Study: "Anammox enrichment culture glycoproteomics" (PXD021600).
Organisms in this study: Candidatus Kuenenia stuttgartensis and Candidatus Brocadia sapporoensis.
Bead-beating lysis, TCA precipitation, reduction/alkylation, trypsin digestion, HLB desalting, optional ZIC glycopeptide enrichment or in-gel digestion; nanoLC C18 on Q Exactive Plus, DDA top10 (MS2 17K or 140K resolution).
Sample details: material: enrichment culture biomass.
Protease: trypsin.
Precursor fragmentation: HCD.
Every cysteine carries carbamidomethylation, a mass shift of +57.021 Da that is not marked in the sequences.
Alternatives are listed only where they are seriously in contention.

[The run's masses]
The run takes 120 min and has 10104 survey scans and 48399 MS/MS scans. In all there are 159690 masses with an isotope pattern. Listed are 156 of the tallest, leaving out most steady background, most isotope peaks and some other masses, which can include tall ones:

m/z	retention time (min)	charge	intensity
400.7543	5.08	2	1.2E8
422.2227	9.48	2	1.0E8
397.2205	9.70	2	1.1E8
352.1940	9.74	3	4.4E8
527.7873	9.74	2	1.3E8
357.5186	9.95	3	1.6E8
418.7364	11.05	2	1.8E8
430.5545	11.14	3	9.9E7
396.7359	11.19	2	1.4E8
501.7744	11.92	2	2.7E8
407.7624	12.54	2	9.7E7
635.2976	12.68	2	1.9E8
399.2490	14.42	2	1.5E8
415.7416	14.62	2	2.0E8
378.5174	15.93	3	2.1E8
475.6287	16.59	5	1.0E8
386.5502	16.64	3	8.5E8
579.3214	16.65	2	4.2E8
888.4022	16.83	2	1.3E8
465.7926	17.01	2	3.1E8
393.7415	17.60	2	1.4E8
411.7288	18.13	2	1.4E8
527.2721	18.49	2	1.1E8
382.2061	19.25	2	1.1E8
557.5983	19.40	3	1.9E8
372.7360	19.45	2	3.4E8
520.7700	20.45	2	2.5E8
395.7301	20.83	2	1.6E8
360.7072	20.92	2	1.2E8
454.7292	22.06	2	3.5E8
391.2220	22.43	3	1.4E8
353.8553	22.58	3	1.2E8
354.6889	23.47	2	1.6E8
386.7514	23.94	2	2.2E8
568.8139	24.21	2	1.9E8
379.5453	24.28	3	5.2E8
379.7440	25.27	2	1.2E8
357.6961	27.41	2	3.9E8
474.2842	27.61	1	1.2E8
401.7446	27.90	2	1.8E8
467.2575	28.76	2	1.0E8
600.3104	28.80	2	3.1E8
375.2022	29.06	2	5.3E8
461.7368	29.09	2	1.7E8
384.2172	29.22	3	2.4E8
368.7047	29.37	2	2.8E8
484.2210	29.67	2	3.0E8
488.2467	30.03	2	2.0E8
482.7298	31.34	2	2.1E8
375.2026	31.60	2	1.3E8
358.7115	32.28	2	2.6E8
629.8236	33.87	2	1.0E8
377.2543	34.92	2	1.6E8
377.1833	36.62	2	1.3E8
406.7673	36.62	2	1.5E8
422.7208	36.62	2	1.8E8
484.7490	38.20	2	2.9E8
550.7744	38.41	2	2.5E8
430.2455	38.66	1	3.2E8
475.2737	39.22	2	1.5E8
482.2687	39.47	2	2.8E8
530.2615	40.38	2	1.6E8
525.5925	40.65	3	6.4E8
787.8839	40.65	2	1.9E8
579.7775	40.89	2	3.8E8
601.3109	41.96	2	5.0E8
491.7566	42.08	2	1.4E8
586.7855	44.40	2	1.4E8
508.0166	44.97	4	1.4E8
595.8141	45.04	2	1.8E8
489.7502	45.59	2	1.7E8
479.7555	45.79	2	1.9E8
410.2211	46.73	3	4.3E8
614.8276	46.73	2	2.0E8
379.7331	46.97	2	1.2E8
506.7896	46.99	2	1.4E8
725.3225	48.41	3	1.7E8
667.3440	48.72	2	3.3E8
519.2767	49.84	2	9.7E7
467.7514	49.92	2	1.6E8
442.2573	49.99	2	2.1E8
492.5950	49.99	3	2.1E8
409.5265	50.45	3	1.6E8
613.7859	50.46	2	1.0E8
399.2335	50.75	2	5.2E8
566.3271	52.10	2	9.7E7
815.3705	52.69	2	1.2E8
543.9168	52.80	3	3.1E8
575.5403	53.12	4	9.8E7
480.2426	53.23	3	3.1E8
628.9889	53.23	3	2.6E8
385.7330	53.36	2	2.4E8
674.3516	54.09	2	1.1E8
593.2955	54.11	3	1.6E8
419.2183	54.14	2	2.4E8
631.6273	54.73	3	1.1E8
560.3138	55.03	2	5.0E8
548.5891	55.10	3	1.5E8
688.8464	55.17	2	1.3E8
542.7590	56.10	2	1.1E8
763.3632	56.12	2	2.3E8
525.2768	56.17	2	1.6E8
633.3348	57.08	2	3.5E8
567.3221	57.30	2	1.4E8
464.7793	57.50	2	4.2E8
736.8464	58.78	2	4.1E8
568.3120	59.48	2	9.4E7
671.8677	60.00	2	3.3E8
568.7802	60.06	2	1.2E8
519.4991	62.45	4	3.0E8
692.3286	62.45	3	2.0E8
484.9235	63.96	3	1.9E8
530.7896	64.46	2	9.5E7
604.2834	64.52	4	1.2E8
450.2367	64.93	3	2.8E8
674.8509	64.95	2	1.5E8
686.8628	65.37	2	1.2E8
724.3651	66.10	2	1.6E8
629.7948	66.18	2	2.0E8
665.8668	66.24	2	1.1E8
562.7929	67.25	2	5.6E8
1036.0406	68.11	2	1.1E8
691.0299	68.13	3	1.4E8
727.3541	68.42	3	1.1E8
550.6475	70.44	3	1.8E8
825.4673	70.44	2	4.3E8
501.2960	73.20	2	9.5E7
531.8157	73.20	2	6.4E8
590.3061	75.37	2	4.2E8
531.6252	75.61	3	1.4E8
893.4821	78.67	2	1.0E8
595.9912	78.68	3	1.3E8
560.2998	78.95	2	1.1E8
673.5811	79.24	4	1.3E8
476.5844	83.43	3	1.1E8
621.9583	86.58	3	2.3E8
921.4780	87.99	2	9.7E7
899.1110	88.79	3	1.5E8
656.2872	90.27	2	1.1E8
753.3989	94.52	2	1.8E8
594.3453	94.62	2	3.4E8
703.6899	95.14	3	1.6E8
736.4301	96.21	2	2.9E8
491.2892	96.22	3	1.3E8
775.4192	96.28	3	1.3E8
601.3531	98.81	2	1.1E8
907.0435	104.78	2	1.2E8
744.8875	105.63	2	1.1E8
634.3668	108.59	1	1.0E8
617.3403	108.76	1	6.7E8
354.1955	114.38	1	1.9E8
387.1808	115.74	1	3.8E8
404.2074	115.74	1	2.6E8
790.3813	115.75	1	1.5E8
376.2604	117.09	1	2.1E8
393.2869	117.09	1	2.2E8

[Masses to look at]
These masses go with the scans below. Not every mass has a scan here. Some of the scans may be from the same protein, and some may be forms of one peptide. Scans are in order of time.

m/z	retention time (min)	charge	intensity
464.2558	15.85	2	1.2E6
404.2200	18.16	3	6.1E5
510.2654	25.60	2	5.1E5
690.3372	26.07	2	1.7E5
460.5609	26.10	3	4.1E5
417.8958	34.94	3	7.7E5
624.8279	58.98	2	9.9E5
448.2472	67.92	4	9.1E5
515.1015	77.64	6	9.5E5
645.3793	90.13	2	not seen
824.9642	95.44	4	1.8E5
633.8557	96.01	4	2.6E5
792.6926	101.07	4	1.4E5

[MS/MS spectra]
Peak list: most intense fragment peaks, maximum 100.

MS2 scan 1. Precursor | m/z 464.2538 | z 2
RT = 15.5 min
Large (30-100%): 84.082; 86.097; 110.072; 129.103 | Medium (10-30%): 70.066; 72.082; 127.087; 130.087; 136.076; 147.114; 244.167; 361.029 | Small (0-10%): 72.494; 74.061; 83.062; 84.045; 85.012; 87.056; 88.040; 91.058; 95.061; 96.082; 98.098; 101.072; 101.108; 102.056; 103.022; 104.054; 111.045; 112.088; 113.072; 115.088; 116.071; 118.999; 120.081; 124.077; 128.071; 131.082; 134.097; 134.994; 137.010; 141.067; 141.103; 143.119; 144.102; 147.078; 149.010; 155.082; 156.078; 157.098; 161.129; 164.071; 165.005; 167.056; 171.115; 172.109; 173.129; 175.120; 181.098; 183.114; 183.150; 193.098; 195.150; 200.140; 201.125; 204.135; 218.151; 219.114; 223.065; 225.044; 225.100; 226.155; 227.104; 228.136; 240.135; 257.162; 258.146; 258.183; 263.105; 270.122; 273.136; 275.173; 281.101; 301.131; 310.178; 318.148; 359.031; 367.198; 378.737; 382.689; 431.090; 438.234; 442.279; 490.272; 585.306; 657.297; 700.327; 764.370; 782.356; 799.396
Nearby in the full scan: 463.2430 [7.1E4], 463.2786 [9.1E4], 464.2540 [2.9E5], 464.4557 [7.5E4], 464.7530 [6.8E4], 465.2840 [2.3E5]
Peaks accounted for:
147.11 → y1 +K
275.17 → y2 +Q
438.23 → y3 +Y
585.31 → y4 +F
700.33 → y5 +D
799.40 → y6 +V
490.27 → b4
129.10 → y1-H2O
130.09 → y1-NH3
257.16 → y2-H2O
258.15 → y2-NH3
764.37 → b6-NH3
382.69 → b6-NH3^2
101.11 → a1
72.08 → Imm-V
84.05 → Imm-Q-NH3
84.08 → Imm-K-NH3
88.04 → Imm-D
101.07 → Imm-Q
120.08 → Imm-F
136.08 → Imm-Y
First choice: KVDFYQK, very strong

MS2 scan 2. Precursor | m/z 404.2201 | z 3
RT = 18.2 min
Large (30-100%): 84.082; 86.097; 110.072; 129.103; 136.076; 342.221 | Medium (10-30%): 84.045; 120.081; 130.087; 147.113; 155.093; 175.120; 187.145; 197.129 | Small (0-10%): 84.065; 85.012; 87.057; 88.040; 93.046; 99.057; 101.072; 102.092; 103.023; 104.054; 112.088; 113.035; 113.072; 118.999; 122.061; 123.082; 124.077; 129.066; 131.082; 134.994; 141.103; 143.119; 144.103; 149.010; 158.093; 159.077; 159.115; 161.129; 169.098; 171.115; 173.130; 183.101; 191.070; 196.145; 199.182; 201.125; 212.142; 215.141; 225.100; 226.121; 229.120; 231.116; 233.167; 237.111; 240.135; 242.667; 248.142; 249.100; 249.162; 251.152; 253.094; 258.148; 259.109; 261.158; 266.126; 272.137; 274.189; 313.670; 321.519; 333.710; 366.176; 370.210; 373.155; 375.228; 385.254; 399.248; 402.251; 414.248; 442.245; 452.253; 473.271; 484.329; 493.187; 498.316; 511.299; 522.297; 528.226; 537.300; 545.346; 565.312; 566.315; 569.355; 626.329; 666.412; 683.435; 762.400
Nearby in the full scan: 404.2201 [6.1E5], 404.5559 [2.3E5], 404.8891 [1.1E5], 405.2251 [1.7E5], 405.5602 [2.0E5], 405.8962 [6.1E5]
Peaks accounted for: none
First choice: no confident match

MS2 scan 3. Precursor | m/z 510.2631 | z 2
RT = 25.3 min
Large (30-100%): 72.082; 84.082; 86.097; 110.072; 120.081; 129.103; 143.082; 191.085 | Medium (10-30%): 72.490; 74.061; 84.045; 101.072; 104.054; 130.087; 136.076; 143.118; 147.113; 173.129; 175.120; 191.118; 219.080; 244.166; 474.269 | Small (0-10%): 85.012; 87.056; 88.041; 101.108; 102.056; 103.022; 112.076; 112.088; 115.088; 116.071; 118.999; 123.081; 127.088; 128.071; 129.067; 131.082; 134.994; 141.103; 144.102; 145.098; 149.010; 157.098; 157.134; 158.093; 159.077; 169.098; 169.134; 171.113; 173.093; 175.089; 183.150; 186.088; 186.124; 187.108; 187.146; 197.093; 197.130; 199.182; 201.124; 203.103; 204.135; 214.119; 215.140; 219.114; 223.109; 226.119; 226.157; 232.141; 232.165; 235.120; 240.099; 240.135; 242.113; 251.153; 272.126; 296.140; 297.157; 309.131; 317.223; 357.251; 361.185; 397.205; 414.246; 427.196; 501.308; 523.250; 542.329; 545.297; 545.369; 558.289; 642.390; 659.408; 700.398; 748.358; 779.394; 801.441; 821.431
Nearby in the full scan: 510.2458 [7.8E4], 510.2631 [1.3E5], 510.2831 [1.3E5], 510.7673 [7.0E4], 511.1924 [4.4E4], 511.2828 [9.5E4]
Peaks accounted for:
147.11 → y1 +K
244.17 → y2 +P
357.25 → y3 +L
542.33 → y5 +GQ
700.40 → y7 +GT
801.44 → y8 +T
219.08 → b2 +SM
129.10 → y1-H2O
130.09 → y1-NH3
226.16 → y2-H2O
191.09 → a2
74.06 → Imm-T
84.05 → Imm-Q-NH3
84.08 → Imm-K-NH3
86.10 → Imm-L/I
101.07 → Imm-Q
101.11 → Imm-K
104.05 → Imm-M
First choice: SMTGTGQLPK, very strong

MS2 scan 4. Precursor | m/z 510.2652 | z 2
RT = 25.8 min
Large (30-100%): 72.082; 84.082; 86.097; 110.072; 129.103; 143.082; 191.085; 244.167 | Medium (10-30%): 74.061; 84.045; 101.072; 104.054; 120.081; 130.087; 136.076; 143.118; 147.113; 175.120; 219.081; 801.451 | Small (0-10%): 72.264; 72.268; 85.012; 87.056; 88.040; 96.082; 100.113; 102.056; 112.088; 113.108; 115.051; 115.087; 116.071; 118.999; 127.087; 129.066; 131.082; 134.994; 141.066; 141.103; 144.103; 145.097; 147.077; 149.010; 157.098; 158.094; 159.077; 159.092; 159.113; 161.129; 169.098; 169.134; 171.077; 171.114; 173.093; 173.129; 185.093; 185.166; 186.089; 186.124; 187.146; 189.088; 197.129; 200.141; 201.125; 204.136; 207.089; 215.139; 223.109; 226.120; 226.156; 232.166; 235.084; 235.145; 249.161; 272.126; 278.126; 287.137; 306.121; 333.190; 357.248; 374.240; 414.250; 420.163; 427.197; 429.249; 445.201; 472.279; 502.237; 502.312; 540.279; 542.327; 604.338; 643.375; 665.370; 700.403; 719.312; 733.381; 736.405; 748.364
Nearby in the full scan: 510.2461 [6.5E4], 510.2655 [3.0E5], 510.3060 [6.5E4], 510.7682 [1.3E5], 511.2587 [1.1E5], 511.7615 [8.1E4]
The same precursor as scan 3 and at about the same time. The peaks in common include that scan's b2, y1, y2, y3, y5, y7 and y8.
Peaks accounted for:
147.11 → y1 +K
244.17 → y2 +P
357.25 → y3 +L
542.33 → y5 +GQ
643.38 → y6 +T
700.40 → y7 +G
801.45 → y8 +T
219.08 → b2 +SM
129.10 → y1-H2O
130.09 → y1-NH3
226.16 → y2-H2O
191.09 → a2
287.14 → TGQ internal
74.06 → Imm-T
84.05 → Imm-Q-NH3
84.08 → Imm-K-NH3
86.10 → Imm-L/I
101.07 → Imm-Q
104.05 → Imm-M
First choice: SMTGTGQLPK, very strong

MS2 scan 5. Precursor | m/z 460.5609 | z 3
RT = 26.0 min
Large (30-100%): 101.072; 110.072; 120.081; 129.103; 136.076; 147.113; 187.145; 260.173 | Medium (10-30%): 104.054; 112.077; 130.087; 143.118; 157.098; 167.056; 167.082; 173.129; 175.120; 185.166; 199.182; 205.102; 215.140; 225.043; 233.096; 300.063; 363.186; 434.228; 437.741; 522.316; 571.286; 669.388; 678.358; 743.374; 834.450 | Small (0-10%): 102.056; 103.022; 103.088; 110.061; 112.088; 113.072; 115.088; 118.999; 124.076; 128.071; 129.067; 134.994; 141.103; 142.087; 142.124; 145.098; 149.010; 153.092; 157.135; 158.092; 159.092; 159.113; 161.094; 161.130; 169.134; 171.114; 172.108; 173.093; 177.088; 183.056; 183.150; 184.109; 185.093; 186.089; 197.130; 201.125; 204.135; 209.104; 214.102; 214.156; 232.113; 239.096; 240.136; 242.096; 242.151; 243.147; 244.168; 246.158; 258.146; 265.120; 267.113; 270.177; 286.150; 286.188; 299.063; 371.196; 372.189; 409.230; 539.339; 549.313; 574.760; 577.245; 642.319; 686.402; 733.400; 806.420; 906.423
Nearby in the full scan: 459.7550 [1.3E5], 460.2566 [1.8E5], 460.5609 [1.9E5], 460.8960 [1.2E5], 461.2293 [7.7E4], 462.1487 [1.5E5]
Peaks accounted for:
147.11 → y1 +K
363.19 → y3 +SE
434.23 → y4 +A
571.29 → y5 +H
286.15 → y5^2
642.32 → y6 +A
743.37 → y7 +T
372.19 → y7^2
906.42 → y8 +Y
215.14 → b2 +TL
129.10 → y1-H2O
130.09 → y1-NH3
258.15 → y2-H2O
173.09 → y3-H2O^2
209.10 → y4-NH3^2
574.76 → y10-NH3^2
197.13 → b2-H2O
187.15 → a2
101.07 → Imm-Q
102.06 → Imm-E
104.05 → Imm-M
110.07 → Imm-H
136.08 → Imm-Y
First choice: TLQMYTAHASEK, very strong

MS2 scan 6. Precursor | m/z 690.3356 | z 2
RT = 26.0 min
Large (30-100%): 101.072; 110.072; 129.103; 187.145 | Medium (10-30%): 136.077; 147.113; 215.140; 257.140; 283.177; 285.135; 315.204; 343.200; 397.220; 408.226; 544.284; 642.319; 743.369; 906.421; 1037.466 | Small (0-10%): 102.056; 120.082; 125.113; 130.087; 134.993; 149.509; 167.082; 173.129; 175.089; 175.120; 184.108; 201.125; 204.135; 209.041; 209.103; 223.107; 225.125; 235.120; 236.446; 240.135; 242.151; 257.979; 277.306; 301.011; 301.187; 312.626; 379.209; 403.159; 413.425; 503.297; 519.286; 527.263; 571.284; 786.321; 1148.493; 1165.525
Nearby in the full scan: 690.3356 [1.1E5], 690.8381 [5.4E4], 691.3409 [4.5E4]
Same neutral mass as scan 5, at another charge and at about the same time. The peaks in common include that scan's b2, y1, y5, y6, y7 and y8.
Peaks accounted for:
147.11 → y1 +K
571.28 → y5
642.32 → y6 +A
743.37 → y7 +T
906.42 → y8 +Y
1037.47 → y9 +M
1165.53 → y10 +Q
215.14 → b2 +TL
343.20 → b3 +Q
129.10 → y1-H2O
130.09 → y1-NH3
1148.49 → y10-NH3
187.15 → a2
315.20 → a3
209.10 → AH internal
242.15 → LQ internal
101.07 → Imm-Q
102.06 → Imm-E
110.07 → Imm-H
136.08 → Imm-Y
First choice: TLQMYTAHASEK, very strong

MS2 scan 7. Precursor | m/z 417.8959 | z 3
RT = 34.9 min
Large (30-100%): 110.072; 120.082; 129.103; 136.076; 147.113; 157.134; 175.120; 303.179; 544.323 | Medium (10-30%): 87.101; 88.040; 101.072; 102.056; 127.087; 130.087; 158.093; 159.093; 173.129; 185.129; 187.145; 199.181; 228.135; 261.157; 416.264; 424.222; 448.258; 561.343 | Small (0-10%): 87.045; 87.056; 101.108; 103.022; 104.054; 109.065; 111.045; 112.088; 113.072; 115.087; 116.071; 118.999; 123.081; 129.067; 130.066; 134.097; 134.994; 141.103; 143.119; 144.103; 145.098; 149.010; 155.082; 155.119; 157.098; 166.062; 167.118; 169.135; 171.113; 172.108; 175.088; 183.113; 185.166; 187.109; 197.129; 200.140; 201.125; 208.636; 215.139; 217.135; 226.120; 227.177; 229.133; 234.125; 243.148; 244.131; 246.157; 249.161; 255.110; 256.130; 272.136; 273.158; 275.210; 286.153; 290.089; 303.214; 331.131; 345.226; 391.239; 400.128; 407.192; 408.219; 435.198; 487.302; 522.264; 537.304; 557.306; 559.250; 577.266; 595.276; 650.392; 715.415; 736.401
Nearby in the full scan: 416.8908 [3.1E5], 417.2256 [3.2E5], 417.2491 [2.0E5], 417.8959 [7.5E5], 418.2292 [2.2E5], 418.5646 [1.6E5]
Peaks accounted for:
175.12 → y1 +R
246.16 → y2 +A
303.18 → y3 +G
416.26 → y4 +L
208.64 → y4^2
487.30 → y5 +A
544.32 → y6 +G
407.19 → b3 +KYD
595.28 → b5 +ST
158.09 → y1-NH3
229.13 → y2-NH3
286.15 → y3-NH3
577.27 → b5-H2O
101.11 → a1
88.04 → Imm-D
112.09 → Imm-R-NH3
136.08 → Imm-Y
First choice: KYDSTIGALGAR, very strong

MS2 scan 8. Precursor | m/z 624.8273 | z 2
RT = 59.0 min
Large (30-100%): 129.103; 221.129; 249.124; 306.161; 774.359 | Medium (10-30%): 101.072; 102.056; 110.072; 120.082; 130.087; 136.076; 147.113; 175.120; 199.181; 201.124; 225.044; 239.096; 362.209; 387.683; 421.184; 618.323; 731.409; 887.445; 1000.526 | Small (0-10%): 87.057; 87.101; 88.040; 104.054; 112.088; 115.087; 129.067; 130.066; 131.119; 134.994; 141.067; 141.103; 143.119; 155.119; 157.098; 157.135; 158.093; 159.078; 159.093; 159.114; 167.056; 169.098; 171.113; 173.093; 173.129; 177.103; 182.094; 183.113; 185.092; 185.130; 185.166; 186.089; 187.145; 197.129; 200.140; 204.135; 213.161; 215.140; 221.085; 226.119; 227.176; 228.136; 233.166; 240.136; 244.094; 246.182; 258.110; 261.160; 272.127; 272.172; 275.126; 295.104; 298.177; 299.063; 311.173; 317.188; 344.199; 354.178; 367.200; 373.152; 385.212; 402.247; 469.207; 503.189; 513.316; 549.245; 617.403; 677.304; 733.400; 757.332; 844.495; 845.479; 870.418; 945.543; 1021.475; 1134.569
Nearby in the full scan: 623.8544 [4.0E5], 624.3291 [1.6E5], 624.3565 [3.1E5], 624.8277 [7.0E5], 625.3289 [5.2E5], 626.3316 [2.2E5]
Peaks accounted for:
175.12 → y1 +R
306.16 → y2 +M
421.18 → y3 +D
549.25 → y4 +Q
677.30 → y5 +Q
774.36 → y6 +P
387.68 → y6^2
887.45 → y7 +L
1000.53 → y8 +I
249.12 → b2 +TF
362.21 → b3 +I
158.09 → y1-NH3
757.33 → y6-NH3
870.42 → y7-NH3
344.20 → b3-H2O
221.13 → a2
199.18 → IL-CO internal
226.12 → PQ internal
227.18 → IL internal
233.17 → FI-CO internal
244.09 → QD internal
261.16 → FI internal
354.18 → PQQ internal
469.21 → PQQD internal
88.04 → Imm-D
101.07 → Imm-Q
104.05 → Imm-M
112.09 → Imm-R-NH3
120.08 → Imm-F
First choice: TFILPQQDMR, very strong

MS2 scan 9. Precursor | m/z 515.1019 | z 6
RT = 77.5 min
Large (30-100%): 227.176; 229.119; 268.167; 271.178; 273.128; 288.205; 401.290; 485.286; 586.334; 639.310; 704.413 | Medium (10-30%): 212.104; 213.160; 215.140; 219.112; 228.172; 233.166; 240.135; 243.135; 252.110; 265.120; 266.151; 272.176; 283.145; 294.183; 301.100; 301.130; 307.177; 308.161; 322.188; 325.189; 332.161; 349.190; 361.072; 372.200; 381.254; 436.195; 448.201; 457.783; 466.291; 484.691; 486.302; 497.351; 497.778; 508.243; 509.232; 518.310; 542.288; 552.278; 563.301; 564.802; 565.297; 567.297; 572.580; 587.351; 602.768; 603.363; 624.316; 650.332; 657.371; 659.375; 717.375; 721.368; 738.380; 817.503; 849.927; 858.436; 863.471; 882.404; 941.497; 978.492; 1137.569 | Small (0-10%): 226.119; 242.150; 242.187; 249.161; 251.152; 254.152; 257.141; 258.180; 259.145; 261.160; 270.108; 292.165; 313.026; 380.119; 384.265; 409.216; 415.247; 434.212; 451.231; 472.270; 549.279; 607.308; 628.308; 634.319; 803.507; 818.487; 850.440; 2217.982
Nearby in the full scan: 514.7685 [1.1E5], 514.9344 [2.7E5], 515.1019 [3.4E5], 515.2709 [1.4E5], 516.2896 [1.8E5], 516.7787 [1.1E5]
Peaks accounted for: none
First choice: unknown

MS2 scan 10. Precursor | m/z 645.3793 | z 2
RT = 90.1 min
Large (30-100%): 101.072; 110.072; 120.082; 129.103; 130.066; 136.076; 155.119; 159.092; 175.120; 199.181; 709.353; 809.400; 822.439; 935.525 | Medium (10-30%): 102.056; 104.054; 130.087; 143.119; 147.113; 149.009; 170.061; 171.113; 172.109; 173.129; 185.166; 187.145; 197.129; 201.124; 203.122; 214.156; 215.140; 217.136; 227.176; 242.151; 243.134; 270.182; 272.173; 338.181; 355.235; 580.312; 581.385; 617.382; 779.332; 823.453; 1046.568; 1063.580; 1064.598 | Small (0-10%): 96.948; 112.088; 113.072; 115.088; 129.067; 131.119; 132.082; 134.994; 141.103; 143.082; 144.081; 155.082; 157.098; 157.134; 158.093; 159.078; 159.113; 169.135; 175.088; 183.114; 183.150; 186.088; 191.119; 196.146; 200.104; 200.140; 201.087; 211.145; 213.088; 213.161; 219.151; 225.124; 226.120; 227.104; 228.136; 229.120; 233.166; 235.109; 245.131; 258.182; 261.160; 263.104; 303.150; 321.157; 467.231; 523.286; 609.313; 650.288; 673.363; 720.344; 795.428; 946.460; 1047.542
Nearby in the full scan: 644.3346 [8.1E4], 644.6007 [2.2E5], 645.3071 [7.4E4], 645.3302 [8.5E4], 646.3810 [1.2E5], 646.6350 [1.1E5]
Peaks accounted for:
175.12 → y1 +R
338.18 → y2 +Y
467.23 → y3 +E
580.31 → y4 +L
709.35 → y5 +E
822.44 → y6 +L
935.53 → y7 +L
1063.58 → y8 +Q
227.18 → b2 +IL
355.24 → b3 +Q
158.09 → y1-NH3
321.16 → y2-NH3
523.29 → y8-H2O^2
199.18 → a2
101.07 → Imm-Q
102.06 → Imm-E
112.09 → Imm-R-NH3
136.08 → Imm-Y
First choice: ILQLLELEYR, very strong

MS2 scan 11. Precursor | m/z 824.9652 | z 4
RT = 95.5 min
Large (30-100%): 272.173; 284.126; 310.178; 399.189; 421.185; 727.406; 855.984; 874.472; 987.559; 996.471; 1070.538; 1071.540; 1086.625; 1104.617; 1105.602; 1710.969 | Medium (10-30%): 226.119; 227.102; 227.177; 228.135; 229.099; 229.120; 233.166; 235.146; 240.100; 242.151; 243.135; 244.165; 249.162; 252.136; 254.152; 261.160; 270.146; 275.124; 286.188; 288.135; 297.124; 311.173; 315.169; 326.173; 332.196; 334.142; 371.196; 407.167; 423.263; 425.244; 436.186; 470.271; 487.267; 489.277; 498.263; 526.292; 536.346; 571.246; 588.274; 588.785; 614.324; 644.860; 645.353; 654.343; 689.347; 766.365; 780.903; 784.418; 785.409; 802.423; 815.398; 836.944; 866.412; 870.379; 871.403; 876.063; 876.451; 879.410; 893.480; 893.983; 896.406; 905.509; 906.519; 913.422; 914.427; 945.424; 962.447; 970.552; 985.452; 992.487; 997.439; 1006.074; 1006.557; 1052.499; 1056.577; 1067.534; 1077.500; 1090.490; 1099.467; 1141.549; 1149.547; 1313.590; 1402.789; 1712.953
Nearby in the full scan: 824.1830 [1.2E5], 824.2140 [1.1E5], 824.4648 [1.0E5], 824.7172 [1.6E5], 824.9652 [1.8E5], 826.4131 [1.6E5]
Peaks accounted for:
310.18 → y2 +YK
423.26 → y3 +L
536.35 → y4 +L
1710.97 → y14
855.98 → y14^2
905.51 → y15^2 +V
1104.62 → y19^2
614.32 → b6
727.41 → b7 +L
874.47 → b8 +F
987.56 → b9 +L
1086.63 → b10 +V
242.15 → AVA internal
252.14 → PTA-H2O internal
270.15 → PTA internal
315.17 → VTN internal
326.17 → EVP internal
371.20 → AVAE internal
399.19 → PTAE internal
425.24 → EVPV internal
489.28 → DLFL internal
498.26 → PTAEV internal
First choice: KAVAEDLFLVPTAEVPVTNIHRDEILLYK with an M+3 precursor, strong

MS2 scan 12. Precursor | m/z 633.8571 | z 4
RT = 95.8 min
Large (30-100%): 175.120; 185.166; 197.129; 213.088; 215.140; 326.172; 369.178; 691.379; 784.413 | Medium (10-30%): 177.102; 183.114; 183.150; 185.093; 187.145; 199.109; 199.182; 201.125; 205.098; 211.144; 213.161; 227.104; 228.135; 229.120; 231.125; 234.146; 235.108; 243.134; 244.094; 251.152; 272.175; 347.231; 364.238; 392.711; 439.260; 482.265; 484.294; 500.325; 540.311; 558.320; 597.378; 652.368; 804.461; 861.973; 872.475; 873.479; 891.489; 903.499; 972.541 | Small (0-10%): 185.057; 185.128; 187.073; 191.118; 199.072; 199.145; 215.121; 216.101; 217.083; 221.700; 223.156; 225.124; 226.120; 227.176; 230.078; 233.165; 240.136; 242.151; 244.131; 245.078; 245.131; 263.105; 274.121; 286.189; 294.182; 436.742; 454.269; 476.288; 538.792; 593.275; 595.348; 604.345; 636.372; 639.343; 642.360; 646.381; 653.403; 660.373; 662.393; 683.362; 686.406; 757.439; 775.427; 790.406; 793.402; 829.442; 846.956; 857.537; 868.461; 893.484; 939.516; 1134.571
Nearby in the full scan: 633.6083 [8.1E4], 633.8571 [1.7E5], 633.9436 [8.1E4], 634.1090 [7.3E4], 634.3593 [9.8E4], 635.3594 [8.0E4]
Peaks accounted for:
234.15 → y2 +SK
347.23 → y3 +I
484.29 → y4 +H
597.38 → y5 +L
857.54 → y7 +FI
972.54 → y8 +D
861.97 → y14^2
243.13 → b2 +EL
683.36 → b17^3
784.41 → y13-H2O^2
225.12 → b2-H2O
829.44 → b14-NH3^2
215.14 → a2
First choice: ELPDIIKHDKEIQDFILHISK with an M+1 precursor, weak; else ELPDIIKHDKEIQDFILHLSK with an M+1 precursor, weak
Mass alone cannot separate the I and L versions.

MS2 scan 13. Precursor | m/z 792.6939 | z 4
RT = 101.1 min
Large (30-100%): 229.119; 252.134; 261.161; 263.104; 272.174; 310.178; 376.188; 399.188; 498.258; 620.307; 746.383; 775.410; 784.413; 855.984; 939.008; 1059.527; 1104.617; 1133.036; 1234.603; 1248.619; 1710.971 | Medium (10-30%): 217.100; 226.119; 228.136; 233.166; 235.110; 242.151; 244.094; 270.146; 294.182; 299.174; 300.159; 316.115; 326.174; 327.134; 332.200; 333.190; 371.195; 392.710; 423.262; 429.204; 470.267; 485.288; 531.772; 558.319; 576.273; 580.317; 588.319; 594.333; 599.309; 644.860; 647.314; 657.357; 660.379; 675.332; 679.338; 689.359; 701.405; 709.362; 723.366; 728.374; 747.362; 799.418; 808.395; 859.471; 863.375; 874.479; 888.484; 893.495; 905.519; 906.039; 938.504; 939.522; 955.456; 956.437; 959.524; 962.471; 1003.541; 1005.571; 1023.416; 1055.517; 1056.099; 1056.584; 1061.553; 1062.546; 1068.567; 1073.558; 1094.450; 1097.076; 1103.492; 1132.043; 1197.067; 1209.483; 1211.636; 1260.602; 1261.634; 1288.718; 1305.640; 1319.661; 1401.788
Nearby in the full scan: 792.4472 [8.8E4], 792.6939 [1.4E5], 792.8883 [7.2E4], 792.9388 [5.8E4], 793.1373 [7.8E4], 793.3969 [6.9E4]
Peaks accounted for:
310.18 → y2 +YK
423.26 → y3 +L
893.50 → y7
1710.97 → y14
855.98 → y14^2
905.52 → y15^2 +V
1005.57 → y17^2 +AE
1056.10 → y18^2 +T
1104.62 → y19^2 +P
242.15 → b3 +AVA
371.20 → b4 +E
599.31 → b6 +DL
746.38 → b7 +F
859.47 → b8 +L
728.37 → b7-H2O
First choice: AVAEDLFLVPTAEVPVTNIHRDEILLYK with an M+2 precursor, strong

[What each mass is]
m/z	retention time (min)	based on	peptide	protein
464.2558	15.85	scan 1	KVDFYQK	DUF3782 domain-containing protein (Q1PZX2)
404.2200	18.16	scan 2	no label	-
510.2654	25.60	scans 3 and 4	SMTGTGQLPK	serS
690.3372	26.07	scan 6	TLQMYTAHASEK	serS
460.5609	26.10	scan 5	TLQMYTAHASEK	serS
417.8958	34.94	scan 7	KYDSTIGALGAR	DUF3782 domain-containing protein (Q1PZX2)
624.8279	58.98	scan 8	TFILPQQDMR	purF
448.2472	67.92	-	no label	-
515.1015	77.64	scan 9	no label	-
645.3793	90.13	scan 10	ILQLLELEYR	serS
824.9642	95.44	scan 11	KAVAEDLFLVPTAEVPVTNIHRDEILLYK with an M+3 precursor	serS
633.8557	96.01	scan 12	ELPDIIKHDKEIQDFILHISK with an M+1 precursor (I or L uncertain)	DUF3782 domain-containing protein (Q1PZX2)
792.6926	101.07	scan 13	AVAEDLFLVPTAEVPVTNIHRDEILLYK with an M+2 precursor	serS

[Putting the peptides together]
- Scans 1, 7 and 12: 3 peptides of DUF3782 domain-containing protein (KSMBR1_1626, Q1PZX2, Kuenenia stuttgartiensis). These scans cover residues 13-33, 189-200 and 275-281 of its 326 residues.
- Scans 3, 4, 5, 6, 10, 11 and 13: 5 peptides of Serine--tRNA ligase (serS, Q1Q1Q7, Kuenenia stuttgartiensis). These scans cover residues 204-213, 221-261 and 322-331 of its 439 residues.